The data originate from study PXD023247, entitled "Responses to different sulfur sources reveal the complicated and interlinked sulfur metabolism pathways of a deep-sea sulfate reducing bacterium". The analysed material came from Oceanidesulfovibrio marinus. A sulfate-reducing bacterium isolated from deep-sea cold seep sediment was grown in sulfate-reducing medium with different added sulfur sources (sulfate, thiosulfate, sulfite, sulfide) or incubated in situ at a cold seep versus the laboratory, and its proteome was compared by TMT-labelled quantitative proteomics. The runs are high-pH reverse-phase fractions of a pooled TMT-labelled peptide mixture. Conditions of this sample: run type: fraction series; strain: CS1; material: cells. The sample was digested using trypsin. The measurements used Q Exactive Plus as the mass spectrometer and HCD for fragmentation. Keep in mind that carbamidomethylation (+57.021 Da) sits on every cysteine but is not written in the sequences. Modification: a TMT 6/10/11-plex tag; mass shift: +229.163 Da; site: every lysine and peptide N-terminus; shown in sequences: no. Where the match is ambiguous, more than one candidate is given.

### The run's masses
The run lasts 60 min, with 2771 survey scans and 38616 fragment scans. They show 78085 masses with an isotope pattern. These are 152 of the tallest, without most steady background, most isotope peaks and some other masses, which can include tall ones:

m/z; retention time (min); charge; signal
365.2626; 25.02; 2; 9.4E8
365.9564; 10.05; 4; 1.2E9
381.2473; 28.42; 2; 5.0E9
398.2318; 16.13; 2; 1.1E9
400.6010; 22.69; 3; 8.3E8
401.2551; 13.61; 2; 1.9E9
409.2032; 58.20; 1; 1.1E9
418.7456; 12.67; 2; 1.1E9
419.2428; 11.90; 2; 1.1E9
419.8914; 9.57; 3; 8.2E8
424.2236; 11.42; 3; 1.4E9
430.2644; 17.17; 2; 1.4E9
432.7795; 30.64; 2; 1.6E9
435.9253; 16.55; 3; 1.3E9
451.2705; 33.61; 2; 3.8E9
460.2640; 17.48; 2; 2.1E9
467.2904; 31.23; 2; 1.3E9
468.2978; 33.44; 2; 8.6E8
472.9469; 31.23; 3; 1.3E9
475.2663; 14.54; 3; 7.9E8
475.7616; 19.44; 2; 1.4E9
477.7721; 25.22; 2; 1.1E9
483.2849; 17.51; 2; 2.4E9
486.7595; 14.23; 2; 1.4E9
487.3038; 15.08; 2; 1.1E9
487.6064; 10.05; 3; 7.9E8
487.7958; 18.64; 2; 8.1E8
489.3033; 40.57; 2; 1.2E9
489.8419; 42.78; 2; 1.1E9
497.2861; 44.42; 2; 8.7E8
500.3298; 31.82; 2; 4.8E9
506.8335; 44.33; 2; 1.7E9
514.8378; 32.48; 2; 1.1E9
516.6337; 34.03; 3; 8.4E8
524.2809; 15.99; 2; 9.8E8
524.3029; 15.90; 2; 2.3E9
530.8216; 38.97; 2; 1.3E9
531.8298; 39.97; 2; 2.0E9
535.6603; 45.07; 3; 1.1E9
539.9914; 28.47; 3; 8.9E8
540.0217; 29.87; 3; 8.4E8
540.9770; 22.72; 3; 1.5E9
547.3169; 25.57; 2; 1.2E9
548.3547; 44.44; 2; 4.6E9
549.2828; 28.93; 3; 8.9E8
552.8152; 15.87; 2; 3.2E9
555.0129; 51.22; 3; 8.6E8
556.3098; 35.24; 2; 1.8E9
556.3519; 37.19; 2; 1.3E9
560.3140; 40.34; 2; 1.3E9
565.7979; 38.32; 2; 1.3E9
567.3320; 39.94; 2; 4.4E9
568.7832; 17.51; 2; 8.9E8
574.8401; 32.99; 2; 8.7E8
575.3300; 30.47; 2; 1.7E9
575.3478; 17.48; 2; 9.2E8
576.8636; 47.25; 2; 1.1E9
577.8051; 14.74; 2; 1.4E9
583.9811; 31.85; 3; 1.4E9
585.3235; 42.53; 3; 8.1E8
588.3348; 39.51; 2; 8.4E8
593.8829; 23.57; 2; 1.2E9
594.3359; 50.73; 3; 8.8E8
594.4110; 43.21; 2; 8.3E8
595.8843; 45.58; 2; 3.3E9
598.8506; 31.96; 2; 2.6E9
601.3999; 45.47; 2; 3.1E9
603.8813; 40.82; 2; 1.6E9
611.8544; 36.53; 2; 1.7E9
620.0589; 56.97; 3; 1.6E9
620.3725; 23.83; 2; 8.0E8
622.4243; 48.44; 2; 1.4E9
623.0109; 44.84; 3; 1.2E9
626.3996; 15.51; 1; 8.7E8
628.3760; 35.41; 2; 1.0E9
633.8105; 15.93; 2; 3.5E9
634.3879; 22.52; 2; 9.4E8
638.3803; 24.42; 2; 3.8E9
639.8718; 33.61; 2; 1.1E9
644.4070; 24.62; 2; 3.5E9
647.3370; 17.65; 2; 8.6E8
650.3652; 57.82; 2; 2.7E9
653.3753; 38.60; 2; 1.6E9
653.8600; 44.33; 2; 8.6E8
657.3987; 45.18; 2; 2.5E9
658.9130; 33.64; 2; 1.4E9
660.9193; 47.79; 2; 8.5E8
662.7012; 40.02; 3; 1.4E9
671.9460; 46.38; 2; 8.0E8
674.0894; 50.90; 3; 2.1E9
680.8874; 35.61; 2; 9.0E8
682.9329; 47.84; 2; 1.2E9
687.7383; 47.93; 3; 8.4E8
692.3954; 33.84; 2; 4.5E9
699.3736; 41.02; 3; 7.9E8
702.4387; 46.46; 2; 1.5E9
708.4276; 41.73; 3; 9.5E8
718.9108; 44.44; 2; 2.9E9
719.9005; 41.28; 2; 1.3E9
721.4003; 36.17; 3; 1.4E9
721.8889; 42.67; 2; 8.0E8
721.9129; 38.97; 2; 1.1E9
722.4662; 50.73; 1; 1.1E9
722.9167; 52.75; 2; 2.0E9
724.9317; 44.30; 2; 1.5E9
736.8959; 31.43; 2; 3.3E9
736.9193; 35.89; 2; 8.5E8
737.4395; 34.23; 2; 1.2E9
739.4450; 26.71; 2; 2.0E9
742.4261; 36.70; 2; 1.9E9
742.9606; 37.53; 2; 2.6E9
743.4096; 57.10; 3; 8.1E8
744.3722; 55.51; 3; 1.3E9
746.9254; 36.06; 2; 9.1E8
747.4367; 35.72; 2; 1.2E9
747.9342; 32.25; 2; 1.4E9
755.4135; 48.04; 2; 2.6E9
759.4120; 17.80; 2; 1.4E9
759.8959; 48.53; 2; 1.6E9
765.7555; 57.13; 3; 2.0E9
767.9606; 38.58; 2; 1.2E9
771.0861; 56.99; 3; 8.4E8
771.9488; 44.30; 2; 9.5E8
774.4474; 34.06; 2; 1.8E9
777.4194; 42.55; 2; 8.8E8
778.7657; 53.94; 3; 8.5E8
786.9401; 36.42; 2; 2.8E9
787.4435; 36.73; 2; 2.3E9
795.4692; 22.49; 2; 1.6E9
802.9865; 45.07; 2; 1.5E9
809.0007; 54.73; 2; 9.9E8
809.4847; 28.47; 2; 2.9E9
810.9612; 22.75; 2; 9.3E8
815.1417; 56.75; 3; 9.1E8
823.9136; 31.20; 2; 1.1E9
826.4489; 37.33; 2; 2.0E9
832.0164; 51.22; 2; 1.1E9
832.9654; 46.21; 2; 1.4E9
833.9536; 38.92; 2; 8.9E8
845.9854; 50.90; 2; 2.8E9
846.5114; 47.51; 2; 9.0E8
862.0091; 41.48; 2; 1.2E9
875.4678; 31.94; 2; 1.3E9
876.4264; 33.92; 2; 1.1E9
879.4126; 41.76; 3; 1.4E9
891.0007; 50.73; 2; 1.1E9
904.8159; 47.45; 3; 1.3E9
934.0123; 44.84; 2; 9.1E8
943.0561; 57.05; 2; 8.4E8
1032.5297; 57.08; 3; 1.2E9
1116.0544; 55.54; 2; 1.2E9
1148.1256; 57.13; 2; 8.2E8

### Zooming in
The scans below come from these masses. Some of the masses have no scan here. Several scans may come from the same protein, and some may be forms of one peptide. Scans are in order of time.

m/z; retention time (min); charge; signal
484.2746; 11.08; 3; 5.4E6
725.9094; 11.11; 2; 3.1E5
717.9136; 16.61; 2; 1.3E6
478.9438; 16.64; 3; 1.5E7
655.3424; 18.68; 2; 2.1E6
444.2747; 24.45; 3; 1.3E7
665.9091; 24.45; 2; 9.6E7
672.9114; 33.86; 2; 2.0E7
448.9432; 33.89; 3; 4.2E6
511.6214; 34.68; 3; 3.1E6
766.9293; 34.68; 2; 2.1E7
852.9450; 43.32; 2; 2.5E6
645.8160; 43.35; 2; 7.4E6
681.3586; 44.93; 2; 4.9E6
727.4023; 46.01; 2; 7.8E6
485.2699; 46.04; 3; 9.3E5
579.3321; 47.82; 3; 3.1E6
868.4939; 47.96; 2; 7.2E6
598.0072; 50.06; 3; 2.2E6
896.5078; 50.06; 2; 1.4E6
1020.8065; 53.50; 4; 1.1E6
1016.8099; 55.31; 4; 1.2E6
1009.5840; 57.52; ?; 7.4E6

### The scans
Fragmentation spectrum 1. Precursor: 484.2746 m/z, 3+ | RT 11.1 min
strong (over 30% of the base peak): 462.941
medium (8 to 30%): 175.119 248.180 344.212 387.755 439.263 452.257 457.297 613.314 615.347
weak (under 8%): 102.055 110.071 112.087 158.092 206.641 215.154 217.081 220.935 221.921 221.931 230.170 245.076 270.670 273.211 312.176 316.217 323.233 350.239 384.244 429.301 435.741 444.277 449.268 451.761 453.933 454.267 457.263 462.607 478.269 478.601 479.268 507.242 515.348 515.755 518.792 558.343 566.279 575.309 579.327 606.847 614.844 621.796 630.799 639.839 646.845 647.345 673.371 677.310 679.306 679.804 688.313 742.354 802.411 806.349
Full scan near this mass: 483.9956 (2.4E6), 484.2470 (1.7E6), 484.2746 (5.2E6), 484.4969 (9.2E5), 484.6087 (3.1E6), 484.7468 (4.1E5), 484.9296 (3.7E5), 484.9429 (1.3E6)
Labelled peaks:
| m/z | ion |
|---|---|
| 102.055 | Imm-E |
| 112.087 | Imm-R-NH3 |
| 158.092 | y1-NH3 |
| 175.119 | y1 |
| 230.170 | cleaved tag |
| 273.211 | a1 |
| 323.233 | y3^2+ |
| 384.244 | b2-CH4SO |
| 387.755 | y4^2+ |
| 462.941 | precursor-CH4SO^3+ |
| 478.269 | precursor-H2O^3+ |
| 478.601 | precursor-NH3^3+ |
| 515.348 | y2-NH3 |
| 613.314 | b4-CH4SO |
| 677.310 | b4 |
| 742.354 | b5-CH4SO |
| 806.349 | b5 |
Sequence: AM[Oxidation]NDEIKR
Chance of being right: 90%

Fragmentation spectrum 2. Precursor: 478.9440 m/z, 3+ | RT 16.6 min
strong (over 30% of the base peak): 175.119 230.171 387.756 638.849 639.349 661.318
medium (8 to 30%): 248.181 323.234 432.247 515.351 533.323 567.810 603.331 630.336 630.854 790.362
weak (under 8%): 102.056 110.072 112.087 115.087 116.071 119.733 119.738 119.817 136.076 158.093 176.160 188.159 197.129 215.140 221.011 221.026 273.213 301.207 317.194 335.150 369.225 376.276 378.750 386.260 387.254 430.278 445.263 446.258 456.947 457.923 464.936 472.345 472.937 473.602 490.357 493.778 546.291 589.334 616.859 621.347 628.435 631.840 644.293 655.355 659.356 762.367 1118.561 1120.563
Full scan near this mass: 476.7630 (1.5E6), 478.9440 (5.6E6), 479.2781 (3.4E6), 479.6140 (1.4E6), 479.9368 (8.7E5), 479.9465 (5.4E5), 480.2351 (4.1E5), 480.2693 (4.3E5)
Compared with scan 1, this peptide measures about 15.99 Da lighter. Shared peaks include that scan's y1, y3^2+ and y4^2+. Shifted by that mass: scan 1's b4 to 661.318, b5 to 790.362.
Labelled peaks:
| m/z | ion |
|---|---|
| 102.056 | Imm-E |
| 112.087 | Imm-R-NH3 |
| 158.093 | y1-NH3 |
| 175.119 | y1 |
| 230.171 | cleaved tag |
| 273.213 | a1 |
| 301.207 | b1 |
| 323.234 | y3^2+ |
| 378.750 | y4-H2O^2+ |
| 387.756 | y4^2+ |
| 432.247 | b2 |
| 472.937 | precursor-H2O^3+ |
| 493.778 | y6-NH3^2+ |
| 515.351 | y2-NH3 |
| 546.291 | b3 |
| 567.810 | y7^2+ |
| 628.435 | y3-NH3 |
| 630.854 | b7^2+ |
| 644.293 | b4-NH3 |
| 661.318 | b4 |
| 762.367 | a5 |
| 790.362 | b5 |
Sequence: AMNDEIKR
Chance of being right: 99%

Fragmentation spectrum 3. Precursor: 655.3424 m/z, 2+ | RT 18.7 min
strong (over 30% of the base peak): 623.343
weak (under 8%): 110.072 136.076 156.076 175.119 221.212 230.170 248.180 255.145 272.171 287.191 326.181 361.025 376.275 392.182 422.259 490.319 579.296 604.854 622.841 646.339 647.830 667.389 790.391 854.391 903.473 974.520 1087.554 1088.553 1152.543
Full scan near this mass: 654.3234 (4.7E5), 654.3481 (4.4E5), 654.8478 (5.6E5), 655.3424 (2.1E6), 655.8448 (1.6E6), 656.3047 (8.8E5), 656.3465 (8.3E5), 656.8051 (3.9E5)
Labelled peaks:
| m/z | ion |
|---|---|
| 136.076 | Imm-Y |
| 175.119 | y1 |
| 230.170 | cleaved tag |
| 255.145 | y2-NH3 |
| 272.171 | y2 |
| 287.191 | b1 |
| 326.181 | y3-NH3 |
| 422.259 | a2 |
| 579.296 | b3 |
| 623.343 | precursor-CH4SO^2+ |
| 646.339 | precursor-H2O^2+ |
| 667.389 | y7-CH4SO |
| 790.391 | b6-CH4SO |
| 854.391 | b6 |
| 903.473 | b7-CH4SO |
Sequence: GYEGM[Oxidation]AIAPR
Chance of being right: 90%

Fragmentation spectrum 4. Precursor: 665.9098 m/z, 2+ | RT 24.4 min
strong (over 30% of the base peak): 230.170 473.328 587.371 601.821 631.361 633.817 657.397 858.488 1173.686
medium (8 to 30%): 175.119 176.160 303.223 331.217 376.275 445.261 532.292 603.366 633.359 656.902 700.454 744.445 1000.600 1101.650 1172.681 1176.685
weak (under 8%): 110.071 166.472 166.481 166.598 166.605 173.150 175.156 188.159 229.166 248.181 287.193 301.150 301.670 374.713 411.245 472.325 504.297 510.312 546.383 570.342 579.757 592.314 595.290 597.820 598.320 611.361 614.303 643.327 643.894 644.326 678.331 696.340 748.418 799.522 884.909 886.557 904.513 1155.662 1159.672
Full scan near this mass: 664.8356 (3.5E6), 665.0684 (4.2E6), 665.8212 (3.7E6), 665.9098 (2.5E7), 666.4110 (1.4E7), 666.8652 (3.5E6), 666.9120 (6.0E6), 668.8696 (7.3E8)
Labelled peaks:
| m/z | ion |
|---|---|
| 230.170 | cleaved tag |
| 301.150 | internal NSV |
| 303.223 | a1 |
| 331.217 | b1 |
| 376.275 | y1 |
| 445.261 | b2 |
| 473.328 | y2 |
| 504.297 | a3 |
| 532.292 | b3 |
| 570.342 | y3-NH3 |
| 587.371 | y3 |
| 603.366 | a4 |
| 631.361 | b4 |
| 656.902 | precursor-H2O^2+ |
| 657.397 | precursor-NH3^2+ |
| 700.454 | y4 |
| 744.445 | b5 |
| 799.522 | y5 |
| 858.488 | b6 |
| 886.557 | y6 |
| 1000.600 | y7 |
Sequence: TNSVLNPK
Chance of being right: 99%

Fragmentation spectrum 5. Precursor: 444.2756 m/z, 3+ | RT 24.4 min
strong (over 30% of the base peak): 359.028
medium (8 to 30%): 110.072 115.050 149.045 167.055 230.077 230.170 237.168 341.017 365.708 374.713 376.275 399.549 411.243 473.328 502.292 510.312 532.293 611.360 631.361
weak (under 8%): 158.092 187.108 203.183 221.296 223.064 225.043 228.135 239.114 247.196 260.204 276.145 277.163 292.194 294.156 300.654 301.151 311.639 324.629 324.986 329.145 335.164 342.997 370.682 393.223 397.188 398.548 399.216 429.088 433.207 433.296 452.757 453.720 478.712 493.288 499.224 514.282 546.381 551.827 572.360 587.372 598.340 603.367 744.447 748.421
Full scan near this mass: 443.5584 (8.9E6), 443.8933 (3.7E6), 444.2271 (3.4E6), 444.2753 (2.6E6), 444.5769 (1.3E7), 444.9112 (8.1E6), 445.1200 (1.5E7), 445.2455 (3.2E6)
Same neutral mass as scan 4, at another charge and at about the same time. The peaks in common include that scan's b3, b4, b5, y1, y2 and y3.
Labelled peaks:
| m/z | ion |
|---|---|
| 230.170 | cleaved tag |
| 237.168 | y2^2+ |
| 376.275 | y1 |
| 473.328 | y2 |
| 514.282 | b3-H2O |
| 532.293 | b3 |
| 587.372 | y3 |
| 603.367 | a4 |
| 631.361 | b4 |
| 744.447 | b5 |
Sequence: TNSVLNPK
Chance of being right: 99%

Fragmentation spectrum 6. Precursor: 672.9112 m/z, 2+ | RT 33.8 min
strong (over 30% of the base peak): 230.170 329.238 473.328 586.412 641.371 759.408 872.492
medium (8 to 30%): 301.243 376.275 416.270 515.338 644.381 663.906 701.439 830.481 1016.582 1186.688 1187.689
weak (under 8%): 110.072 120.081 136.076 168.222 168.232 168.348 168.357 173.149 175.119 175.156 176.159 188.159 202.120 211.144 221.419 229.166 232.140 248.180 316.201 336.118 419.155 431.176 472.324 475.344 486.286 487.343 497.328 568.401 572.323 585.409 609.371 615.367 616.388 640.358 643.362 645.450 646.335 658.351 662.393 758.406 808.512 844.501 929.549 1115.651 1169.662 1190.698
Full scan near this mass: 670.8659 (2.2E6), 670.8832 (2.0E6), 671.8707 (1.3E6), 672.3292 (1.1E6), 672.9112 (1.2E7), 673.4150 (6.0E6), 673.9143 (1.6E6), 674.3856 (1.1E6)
Labelled peaks:
| m/z | ion |
|---|---|
| 211.144 | internal IP |
| 230.170 | cleaved tag |
| 301.243 | a1 |
| 329.238 | b1 |
| 376.275 | y1 |
| 416.270 | b2 |
| 431.176 | internal SVED |
| 473.328 | y2 |
| 487.343 | a3 |
| 497.328 | b3-H2O |
| 515.338 | b3 |
| 568.401 | y3-H2O |
| 586.412 | y3 |
| 616.388 | a4 |
| 644.381 | b4 |
| 663.906 | precursor-H2O^2+ |
| 701.439 | y4 |
| 759.408 | b5 |
| 830.481 | y5 |
| 844.501 | a6 |
| 872.492 | b6 |
| 929.549 | y6 |
| 1016.582 | y7 |
Sequence: VSVEDIPK
Chance of being right: 99%

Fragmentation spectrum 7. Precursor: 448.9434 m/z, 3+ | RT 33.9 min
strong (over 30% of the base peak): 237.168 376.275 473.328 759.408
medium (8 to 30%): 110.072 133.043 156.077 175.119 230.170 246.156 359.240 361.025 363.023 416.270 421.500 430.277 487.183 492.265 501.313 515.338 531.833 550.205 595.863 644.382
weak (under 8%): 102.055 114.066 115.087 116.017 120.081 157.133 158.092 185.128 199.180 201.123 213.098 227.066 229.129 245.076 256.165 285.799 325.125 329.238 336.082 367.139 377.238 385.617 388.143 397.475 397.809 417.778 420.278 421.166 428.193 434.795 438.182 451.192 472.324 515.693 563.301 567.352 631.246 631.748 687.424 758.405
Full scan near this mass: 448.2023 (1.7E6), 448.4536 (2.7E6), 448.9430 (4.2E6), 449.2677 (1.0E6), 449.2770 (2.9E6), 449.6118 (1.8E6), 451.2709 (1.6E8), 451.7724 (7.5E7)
Same neutral mass as scan 6, in a different charge state and at about the same time. Shared peaks include that scan's b1, b2, b3, b4, b5, y1 and y2.
Labelled peaks:
| m/z | ion |
|---|---|
| 102.055 | Imm-E |
| 227.066 | internal ED-H2O |
| 230.170 | cleaved tag |
| 237.168 | y2^2+ |
| 245.076 | internal ED |
| 329.238 | b1 |
| 376.275 | y1 |
| 416.270 | b2 |
| 473.328 | y2 |
| 515.338 | b3 |
| 644.382 | b4 |
| 759.408 | b5 |
Sequence: VSVEDIPK
Chance of being right: 99%

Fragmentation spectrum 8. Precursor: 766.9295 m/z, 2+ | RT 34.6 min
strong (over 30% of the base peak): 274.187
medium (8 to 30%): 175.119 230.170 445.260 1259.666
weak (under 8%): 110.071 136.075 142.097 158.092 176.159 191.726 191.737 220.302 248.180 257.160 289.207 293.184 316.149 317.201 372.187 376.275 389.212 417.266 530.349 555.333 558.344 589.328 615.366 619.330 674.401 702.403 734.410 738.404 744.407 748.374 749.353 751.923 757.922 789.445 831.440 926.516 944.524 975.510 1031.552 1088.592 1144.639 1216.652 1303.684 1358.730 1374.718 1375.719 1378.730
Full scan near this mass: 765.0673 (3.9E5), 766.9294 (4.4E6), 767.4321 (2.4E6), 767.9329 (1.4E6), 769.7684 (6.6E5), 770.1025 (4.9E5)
Labelled peaks:
| m/z | ion |
|---|---|
| 158.092 | y1-NH3 |
| 175.119 | y1 |
| 230.170 | cleaved tag |
| 257.160 | y2-NH3 |
| 274.187 | y2 |
| 289.207 | a1 |
| 316.149 | internal SLD |
| 317.201 | b1 |
| 372.187 | y3-NH3 |
| 389.212 | y3 |
| 417.266 | a2 |
| 445.260 | b2 |
| 530.349 | a3 |
| 558.344 | b3 |
| 589.328 | y5 |
| 615.366 | b4 |
| 744.407 | b5 |
| 757.922 | precursor-H2O^2+ |
| 789.445 | y7 |
| 831.440 | b6 |
| 926.516 | b7-H2O |
| 944.524 | b7 |
| 975.510 | y9 |
| 1031.552 | b8 |
| 1088.592 | y10 |
| 1144.639 | b9 |
| 1216.652 | y11 |
| 1259.666 | b10 |
| 1358.730 | b11 |
Sequence: SQIGESISLDVR
Chance of being right: 99%

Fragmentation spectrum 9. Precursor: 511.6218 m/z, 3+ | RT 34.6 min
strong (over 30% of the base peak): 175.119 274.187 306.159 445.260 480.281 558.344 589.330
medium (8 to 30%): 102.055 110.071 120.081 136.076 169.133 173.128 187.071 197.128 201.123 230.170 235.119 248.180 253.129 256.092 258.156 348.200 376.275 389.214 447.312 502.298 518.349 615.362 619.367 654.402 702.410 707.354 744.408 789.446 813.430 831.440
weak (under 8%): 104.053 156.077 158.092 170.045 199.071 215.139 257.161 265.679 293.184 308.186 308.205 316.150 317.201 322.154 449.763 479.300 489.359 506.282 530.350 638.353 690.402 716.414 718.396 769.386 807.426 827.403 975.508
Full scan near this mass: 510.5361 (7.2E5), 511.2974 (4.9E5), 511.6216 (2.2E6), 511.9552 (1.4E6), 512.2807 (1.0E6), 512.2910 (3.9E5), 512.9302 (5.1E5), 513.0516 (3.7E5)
Same neutral mass as scan 8, in a different charge state and at about the same time. Recurring here: that scan's b5, b6, y1, y2, y3, y5, y7 and y9.
Labelled peaks:
| m/z | ion |
|---|---|
| 102.055 | Imm-E |
| 158.092 | y1-NH3 |
| 173.128 | internal SI-CO |
| 175.119 | y1 |
| 187.071 | internal GE |
| 201.123 | internal SI |
| 230.170 | cleaved tag |
| 257.161 | y2-NH3 |
| 274.187 | y2 |
| 316.150 | internal SLD |
| 317.201 | b1 |
| 389.214 | y3 |
| 445.260 | b2 |
| 502.298 | y4 |
| 530.350 | a3 |
| 558.344 | b3 |
| 589.330 | y5 |
| 615.362 | b4 |
| 702.410 | y6 |
| 716.414 | a5 |
| 744.408 | b5 |
| 789.446 | y7 |
| 813.430 | b6-H2O |
| 831.440 | b6 |
| 975.508 | y9 |
Sequence: SQIGESISLDVR
Chance of being right: 99%

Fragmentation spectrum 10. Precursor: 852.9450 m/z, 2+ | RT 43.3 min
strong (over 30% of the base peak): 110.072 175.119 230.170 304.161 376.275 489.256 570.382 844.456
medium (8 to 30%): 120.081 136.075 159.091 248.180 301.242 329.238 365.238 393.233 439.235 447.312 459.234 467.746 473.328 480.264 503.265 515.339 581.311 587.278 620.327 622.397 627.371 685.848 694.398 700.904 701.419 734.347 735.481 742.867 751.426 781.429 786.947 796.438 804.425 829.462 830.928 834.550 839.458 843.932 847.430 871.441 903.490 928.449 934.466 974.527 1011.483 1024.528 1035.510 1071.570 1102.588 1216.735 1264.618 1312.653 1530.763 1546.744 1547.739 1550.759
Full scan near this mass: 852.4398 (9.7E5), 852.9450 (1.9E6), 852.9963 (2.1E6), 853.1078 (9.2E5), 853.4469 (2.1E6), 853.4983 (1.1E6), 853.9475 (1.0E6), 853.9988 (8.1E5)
Labelled peaks:
| m/z | ion |
|---|---|
| 136.075 | Imm-Y |
| 159.091 | Imm-W |
| 175.119 | y1 |
| 230.170 | cleaved tag |
| 304.161 | y2 |
| 365.238 | a1 |
| 393.233 | b1 |
| 480.264 | b2 |
| 581.311 | b3 |
| 694.398 | b4 |
| 781.429 | b5 |
| 843.932 | precursor-H2O^2+ |
| 1011.483 | y8 |
| 1024.528 | b7 |
| 1312.653 | y11 |
| 1530.763 | b11 |
Sequence: YSTLSWGYTLER
Chance of being right: 99%

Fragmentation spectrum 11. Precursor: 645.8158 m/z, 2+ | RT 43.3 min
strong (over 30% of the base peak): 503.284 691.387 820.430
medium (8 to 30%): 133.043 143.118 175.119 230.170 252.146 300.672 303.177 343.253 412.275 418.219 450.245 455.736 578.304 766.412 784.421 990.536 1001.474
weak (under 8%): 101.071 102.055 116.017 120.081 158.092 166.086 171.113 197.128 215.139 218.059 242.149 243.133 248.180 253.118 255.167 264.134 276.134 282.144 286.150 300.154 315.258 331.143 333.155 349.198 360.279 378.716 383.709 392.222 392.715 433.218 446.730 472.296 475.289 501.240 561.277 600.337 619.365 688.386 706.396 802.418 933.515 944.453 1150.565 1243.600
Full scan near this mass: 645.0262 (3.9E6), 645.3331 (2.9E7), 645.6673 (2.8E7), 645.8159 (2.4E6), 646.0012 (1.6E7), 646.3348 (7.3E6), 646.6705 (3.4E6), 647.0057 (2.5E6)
Labelled peaks:
| m/z | ion |
|---|---|
| 101.071 | Imm-Q |
| 102.055 | Imm-E |
| 120.081 | Imm-F |
| 166.086 | y1 |
| 230.170 | cleaved tag |
| 253.118 | y2 |
| 315.258 | a1 |
| 343.253 | b1 |
| 472.296 | b2 |
| 619.365 | b3 |
| 688.386 | b4-H2O |
| 706.396 | b4 |
Sequence: LEFSM[Oxidation]GQSF
Chance of being right: 90%
Looks chimeric with: LCPPSCGLEIQFQR, 3+, precursor 645.33. Ions: y1 175.119, y2 303.177, y3 450.245, b2 503.284, y4 578.304, b3 600.337, y5 691.387, b5 784.421, y6 820.430, y7 933.515, b6 944.453, y8 990.536, b7 1001.474, y9 1150.565, b9 1243.600

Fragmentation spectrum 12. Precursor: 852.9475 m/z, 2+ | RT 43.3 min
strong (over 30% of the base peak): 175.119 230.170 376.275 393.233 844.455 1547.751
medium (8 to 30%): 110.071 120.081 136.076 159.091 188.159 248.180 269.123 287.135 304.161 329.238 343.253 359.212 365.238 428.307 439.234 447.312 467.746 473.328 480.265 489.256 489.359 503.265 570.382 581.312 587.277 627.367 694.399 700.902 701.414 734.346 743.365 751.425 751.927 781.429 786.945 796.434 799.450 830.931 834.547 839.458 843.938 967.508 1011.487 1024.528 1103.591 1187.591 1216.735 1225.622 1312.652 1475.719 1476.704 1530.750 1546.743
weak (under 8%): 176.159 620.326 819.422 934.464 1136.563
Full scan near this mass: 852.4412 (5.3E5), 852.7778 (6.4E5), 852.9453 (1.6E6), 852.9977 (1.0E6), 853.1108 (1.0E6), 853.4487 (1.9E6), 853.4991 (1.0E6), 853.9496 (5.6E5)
The same precursor as scan 10 and at about the same time. The peaks in common include that scan's b3, b4, b5, b7, y1, y2, y8 and y11.
Labelled peaks:
| m/z | ion |
|---|---|
| 136.076 | Imm-Y |
| 159.091 | Imm-W |
| 175.119 | y1 |
| 230.170 | cleaved tag |
| 287.135 | y2-NH3 |
| 304.161 | y2 |
| 365.238 | a1 |
| 393.233 | b1 |
| 480.265 | b2 |
| 581.312 | b3 |
| 694.399 | b4 |
| 781.429 | b5 |
| 843.938 | precursor-H2O^2+ |
| 967.508 | b6 |
| 1011.487 | y8 |
| 1024.528 | b7 |
| 1187.591 | b8 |
| 1225.622 | y10 |
| 1312.652 | y11 |
Sequence: YSTLSWGYTLER
Chance of being right: 99%

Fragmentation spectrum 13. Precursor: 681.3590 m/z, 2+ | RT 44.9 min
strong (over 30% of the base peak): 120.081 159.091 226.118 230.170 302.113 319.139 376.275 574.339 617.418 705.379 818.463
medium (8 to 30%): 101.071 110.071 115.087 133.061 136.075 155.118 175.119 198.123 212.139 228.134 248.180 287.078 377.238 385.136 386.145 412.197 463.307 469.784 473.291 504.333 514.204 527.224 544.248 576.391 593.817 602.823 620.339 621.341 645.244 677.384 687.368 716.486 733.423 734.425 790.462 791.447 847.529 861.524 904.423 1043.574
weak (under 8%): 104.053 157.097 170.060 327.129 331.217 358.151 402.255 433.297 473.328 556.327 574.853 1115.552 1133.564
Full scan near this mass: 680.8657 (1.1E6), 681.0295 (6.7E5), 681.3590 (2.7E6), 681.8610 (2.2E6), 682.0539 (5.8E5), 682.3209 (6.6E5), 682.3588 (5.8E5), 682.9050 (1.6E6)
Labelled peaks:
| m/z | ion |
|---|---|
| 101.071 | Imm-Q |
| 104.053 | Imm-M |
| 133.061 | y1 |
| 159.091 | Imm-W |
| 230.170 | cleaved tag |
| 302.113 | y2-NH3 |
| 319.139 | y2 |
| 331.217 | b1 |
| 402.255 | b2 |
| 412.197 | internal PQW |
| 473.291 | b3 |
| 527.224 | y4-NH3 |
| 544.248 | y4 |
| 556.327 | b4-H2O |
| 574.339 | b4 |
| 677.384 | a5 |
| 687.368 | b5-H2O |
| 705.379 | b5 |
| 818.463 | b6 |
| 1043.574 | b8 |
Sequence: TAATMLPQWN
Chance of being right: 99%

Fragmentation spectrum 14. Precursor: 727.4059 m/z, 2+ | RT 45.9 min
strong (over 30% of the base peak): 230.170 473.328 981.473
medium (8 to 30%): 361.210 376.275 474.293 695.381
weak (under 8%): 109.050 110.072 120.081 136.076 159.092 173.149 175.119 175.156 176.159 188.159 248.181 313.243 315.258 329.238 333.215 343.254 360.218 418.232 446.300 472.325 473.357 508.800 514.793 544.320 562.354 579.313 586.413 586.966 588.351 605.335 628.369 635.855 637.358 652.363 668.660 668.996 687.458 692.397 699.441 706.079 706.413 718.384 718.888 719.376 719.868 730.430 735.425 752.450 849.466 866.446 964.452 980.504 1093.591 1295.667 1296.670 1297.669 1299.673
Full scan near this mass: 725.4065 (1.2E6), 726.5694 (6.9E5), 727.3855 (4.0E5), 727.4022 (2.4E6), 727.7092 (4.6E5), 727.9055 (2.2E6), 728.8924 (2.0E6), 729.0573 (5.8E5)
Labelled peaks:
| m/z | ion |
|---|---|
| 120.081 | Imm-F |
| 230.170 | cleaved tag |
| 333.215 | a1 |
| 361.210 | b1 |
| 376.275 | y1 |
| 446.300 | a2 |
| 473.328 | y2 |
| 474.293 | b2 |
| 588.351 | y3 |
| 605.335 | b3 |
| 718.888 | precursor-NH3^2+ |
| 719.376 | b4 |
| 735.425 | y4 |
| 849.466 | y5 |
| 866.446 | b5 |
| 964.452 | b6-NH3 |
| 980.504 | y6 |
| 981.473 | b6 |
| 1093.591 | y7 |
Sequence: MLMNFDPK
Chance of being right: 90%

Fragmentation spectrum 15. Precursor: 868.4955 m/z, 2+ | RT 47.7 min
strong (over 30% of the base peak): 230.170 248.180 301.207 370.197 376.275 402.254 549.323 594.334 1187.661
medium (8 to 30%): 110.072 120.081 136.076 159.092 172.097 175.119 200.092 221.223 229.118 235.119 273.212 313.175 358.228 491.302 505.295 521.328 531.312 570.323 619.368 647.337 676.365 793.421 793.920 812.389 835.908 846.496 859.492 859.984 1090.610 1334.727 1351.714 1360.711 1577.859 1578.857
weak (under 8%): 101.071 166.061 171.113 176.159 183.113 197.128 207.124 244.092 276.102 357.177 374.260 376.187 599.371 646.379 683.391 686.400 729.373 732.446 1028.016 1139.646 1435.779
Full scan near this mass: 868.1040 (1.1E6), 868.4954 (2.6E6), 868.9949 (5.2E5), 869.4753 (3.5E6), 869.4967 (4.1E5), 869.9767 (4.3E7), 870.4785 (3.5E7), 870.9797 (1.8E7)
Labelled peaks:
| m/z | ion |
|---|---|
| 101.071 | Imm-Q |
| 120.081 | Imm-F |
| 230.170 | cleaved tag |
| 244.092 | internal QD |
| 273.212 | a1 |
| 301.207 | b1 |
| 357.177 | internal LQD |
| 374.260 | a2 |
| 376.275 | y1 |
| 402.254 | b2 |
| 491.302 | y2 |
| 521.328 | a3 |
| 531.312 | b3-H2O |
| 549.323 | b3 |
| 594.334 | y8^2+ |
| 646.379 | b4 |
| 732.446 | y4 |
| 846.496 | y5 |
| 859.492 | precursor-H2O^2+ |
| 859.984 | precursor-NH3^2+ |
| 1090.610 | y7 |
| 1187.661 | y8 |
| 1334.727 | y9 |
| 1360.711 | b10 |
| 1435.779 | y10 |
Sequence: ATFPPFNLQDK
Chance of being right: 99%

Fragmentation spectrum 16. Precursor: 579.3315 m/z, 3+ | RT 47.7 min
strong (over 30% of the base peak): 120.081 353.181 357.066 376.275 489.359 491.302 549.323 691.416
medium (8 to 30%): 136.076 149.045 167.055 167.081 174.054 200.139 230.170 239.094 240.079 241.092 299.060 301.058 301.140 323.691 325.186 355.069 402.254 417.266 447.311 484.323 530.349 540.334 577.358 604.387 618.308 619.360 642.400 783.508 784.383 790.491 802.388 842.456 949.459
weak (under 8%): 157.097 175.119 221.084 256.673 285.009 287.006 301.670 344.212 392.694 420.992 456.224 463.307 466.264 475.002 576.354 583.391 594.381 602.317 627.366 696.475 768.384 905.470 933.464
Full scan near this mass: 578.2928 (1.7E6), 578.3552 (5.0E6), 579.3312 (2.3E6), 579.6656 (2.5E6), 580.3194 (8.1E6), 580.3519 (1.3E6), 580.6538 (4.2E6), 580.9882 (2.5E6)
The same neutral mass as scan 15, in a different charge state and at about the same time. Recurring here: that scan's b2, b3, y1 and y2.
Labelled peaks:
| m/z | ion |
|---|---|
| 120.081 | Imm-F |
| 230.170 | cleaved tag |
| 301.670 | y3-NH3^2+ |
| 376.275 | y1 |
| 402.254 | b2 |
| 456.224 | internal PPFN |
| 491.302 | y2 |
| 549.323 | b3 |
| 619.360 | y3 |
Sequence: ATFPPFNLQDK
Chance of being right: 99%

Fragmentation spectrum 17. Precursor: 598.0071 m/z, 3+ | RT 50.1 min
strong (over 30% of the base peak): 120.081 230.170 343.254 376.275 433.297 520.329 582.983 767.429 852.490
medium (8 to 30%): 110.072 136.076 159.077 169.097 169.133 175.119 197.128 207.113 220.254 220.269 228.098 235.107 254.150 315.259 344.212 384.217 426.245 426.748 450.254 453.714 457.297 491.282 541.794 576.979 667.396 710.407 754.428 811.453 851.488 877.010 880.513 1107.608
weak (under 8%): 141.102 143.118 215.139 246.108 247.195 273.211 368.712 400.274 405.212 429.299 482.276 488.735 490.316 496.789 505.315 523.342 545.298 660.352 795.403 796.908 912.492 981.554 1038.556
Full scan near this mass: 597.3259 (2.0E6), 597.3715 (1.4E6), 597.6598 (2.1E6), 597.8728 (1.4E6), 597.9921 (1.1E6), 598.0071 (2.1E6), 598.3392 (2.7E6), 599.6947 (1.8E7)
Labelled peaks:
| m/z | ion |
|---|---|
| 120.081 | Imm-F |
| 136.076 | Imm-Y |
| 159.077 | internal TG |
| 197.128 | internal LT-H2O |
| 207.113 | internal SF-CO |
| 215.139 | internal LT |
| 228.098 | internal TGS-H2O |
| 230.170 | cleaved tag |
| 235.107 | internal SF |
| 246.108 | internal TGS |
| 368.712 | y5-H2O^2+ |
| 376.275 | y1 |
| 433.297 | y2 |
| 450.254 | b2 |
| 520.329 | y3 |
| 667.396 | y4 |
| 710.407 | b4 |
| 754.428 | y5 |
| 767.429 | b5 |
| 811.453 | y6 |
| 880.513 | b6 |
| 912.492 | y7 |
| 981.554 | b7 |
| 1107.608 | b9-H2O |
Sequence: GYFIGLTGSFSGK
Chance of being right: 99%

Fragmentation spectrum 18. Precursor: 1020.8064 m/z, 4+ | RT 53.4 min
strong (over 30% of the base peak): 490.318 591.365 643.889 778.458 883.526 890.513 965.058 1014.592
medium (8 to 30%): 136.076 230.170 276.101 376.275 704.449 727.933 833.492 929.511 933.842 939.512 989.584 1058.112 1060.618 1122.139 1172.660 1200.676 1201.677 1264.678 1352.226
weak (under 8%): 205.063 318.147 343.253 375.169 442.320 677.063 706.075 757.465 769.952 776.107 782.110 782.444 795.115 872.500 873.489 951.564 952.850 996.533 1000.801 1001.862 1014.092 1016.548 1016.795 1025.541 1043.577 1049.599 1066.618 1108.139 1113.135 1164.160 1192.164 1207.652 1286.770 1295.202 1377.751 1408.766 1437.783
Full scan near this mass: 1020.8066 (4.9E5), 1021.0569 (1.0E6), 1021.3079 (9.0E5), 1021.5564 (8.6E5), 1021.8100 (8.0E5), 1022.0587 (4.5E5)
Labelled peaks:
| m/z | ion |
|---|---|
| 136.076 | Imm-Y |
| 205.063 | internal GM[Oxidation] |
| 230.170 | cleaved tag |
| 276.101 | internal GM[Oxidation]A |
| 318.147 | internal LGM[Oxidation] |
| 343.253 | b1 |
| 375.169 | internal GM[Oxidation]AV |
| 376.275 | y1 |
| 442.320 | b2 |
| 490.318 | y2 |
| 591.365 | y3 |
| 643.889 | b8^2+ |
| 704.449 | y4 |
| 727.933 | b10^2+ |
| 757.465 | b5 |
| 778.458 | b11^2+ |
| 833.492 | y5 |
| 872.500 | y6-H2O |
| 873.489 | y6-NH3 |
| 883.526 | b13^2+ |
| 890.513 | y6 |
| 929.511 | b7 |
| 965.058 | b14^2+ |
| 989.584 | y7 |
| 1014.592 | b15^2+ |
| 1016.548 | precursor-NH3^4+ |
| 1016.795 | precursor-NH3^4+ iso1 |
| 1049.599 | b16-NH3^2+ |
| 1058.112 | b16^2+ |
| 1060.618 | y8 |
| 1113.135 | b17-H2O^2+ |
| 1122.139 | b17^2+ |
| 1172.660 | b18^2+ |
| 1192.164 | b19-H2O^2+ |
| 1200.676 | y10-CH4SO |
| 1207.652 | y9 |
| 1264.678 | y10 |
| 1286.770 | b8 |
| 1295.202 | b21^2+ |
| 1352.226 | b22^2+ |
| 1377.751 | y11 |
| 1408.766 | b23^2+ |
Sequence: LVSVEGDKPATPLYVSQTGMGNLGM[Oxidation]AVGELTNK
Chance of being right: 99%

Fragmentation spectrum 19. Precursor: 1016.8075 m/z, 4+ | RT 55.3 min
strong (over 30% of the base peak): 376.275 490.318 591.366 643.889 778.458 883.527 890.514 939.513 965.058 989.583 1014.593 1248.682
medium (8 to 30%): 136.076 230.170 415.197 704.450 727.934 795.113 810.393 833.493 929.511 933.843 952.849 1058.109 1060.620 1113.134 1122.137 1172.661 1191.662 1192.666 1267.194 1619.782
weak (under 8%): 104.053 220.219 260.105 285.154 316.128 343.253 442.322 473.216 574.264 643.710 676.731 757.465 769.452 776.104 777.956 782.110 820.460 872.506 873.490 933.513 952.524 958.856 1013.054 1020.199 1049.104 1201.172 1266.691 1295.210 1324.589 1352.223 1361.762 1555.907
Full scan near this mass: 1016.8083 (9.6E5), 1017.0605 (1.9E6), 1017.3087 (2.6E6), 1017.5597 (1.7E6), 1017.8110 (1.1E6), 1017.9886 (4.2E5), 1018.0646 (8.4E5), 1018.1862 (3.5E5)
Compared with scan 18, the neutral mass is about 16.00 Da lighter. The peaks in common include scan 18's y1, y2, y3, y4, y5, y6, y7 and y8. Moved by the same mass: that scan's y9 to 1191.662, y10 to 1248.682, y11 to 1361.762.
Labelled peaks:
| m/z | ion |
|---|---|
| 104.053 | Imm-M |
| 136.076 | Imm-Y |
| 230.170 | cleaved tag |
| 260.105 | internal GMA |
| 285.154 | internal GNL |
| 343.253 | b1 |
| 376.275 | y1 |
| 442.322 | b2 |
| 490.318 | y2 |
| 591.366 | y3 |
| 643.889 | b8^2+ |
| 704.450 | y4 |
| 727.934 | b10^2+ |
| 757.465 | b5 |
| 769.452 | b11-H2O^2+ |
| 778.458 | b11^2+ |
| 833.493 | y5 |
| 872.506 | y6-H2O |
| 873.490 | y6-NH3 |
| 883.527 | b13^2+ |
| 890.514 | y6 |
| 929.511 | b7 |
| 965.058 | b14^2+ |
| 989.583 | y7 |
| 1014.593 | b15^2+ |
| 1049.104 | b16-H2O^2+ |
| 1058.109 | b16^2+ |
| 1060.620 | y8 |
| 1113.134 | b17-H2O^2+ |
| 1122.137 | b17^2+ |
| 1172.661 | b18^2+ |
| 1191.662 | y9 |
| 1192.666 | b19-NH3^2+ |
| 1201.172 | b19^2+ |
| 1248.682 | y10 |
| 1266.691 | b20^2+ |
| 1267.194 | b20^2+ iso1 |
| 1295.210 | b21^2+ |
| 1352.223 | b22^2+ |
| 1361.762 | y11 |
| 1555.907 | b11 |
Sequence: LVSVEGDKPATPLYVSQTGMGNLGMAVGELTNK
Chance of being right: 99%

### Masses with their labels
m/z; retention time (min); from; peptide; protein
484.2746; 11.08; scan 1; AM[Oxidation]NDEIKR; bamA
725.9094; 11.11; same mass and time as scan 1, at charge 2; AM[Oxidation]NDEIKR; bamA
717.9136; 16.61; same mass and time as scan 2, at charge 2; AMNDEIKR; bamA
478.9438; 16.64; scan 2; AMNDEIKR; bamA
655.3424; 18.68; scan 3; GYEGM[Oxidation]AIAPR; bamA
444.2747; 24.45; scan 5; TNSVLNPK; bamA
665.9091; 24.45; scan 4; TNSVLNPK; bamA
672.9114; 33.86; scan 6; VSVEDIPK; bamA
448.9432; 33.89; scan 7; VSVEDIPK; bamA
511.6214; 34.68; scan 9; SQIGESISLDVR; bamA
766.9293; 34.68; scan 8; SQIGESISLDVR; bamA
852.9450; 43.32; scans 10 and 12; YSTLSWGYTLER; bamA
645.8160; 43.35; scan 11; LEFSM[Oxidation]GQSF; bamA
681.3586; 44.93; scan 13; TAATMLPQWN; AlgX/AlgJ SGNH hydrolase-like domain-containing protein (A0ABX6NM70)
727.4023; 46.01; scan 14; MLMNFDPK; AlgX/AlgJ SGNH hydrolase-like domain-containing protein (A0ABX6NM70)
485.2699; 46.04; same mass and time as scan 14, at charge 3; MLMNFDPK; AlgX/AlgJ SGNH hydrolase-like domain-containing protein (A0ABX6NM70)
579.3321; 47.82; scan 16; ATFPPFNLQDK; AlgX/AlgJ SGNH hydrolase-like domain-containing protein (A0ABX6NM70)
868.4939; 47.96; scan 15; ATFPPFNLQDK; AlgX/AlgJ SGNH hydrolase-like domain-containing protein (A0ABX6NM70)
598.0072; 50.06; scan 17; GYFIGLTGSFSGK; bamA
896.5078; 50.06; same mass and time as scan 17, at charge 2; GYFIGLTGSFSGK; bamA
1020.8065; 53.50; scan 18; LVSVEGDKPATPLYVSQTGMGNLGM[Oxidation]AVGELTNK; bamA
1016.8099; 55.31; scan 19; LVSVEGDKPATPLYVSQTGMGNLGMAVGELTNK; bamA
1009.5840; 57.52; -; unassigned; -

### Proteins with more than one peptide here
- Scans 1, 2, 3, 4, 5, 6, 7, 8, 9, 10, 11, 12, 17, 18 and 19: 9 peptides of Outer membrane protein assembly factor BamA (bamA, A0A6P1ZCM2). These scans cover residues 110-154, 197-204, 216-223, 261-268, 596-608, 660-671, 787-796 and 884-892 of its 892 residues.
- Scans 13, 14, 15 and 16: 3 peptides of AlgX/AlgJ SGNH hydrolase-like domain-containing protein (E8L03_18115, A0ABX6NM70). These scans cover residues 56-66, 246-255 and 279-286 of its 379 residues.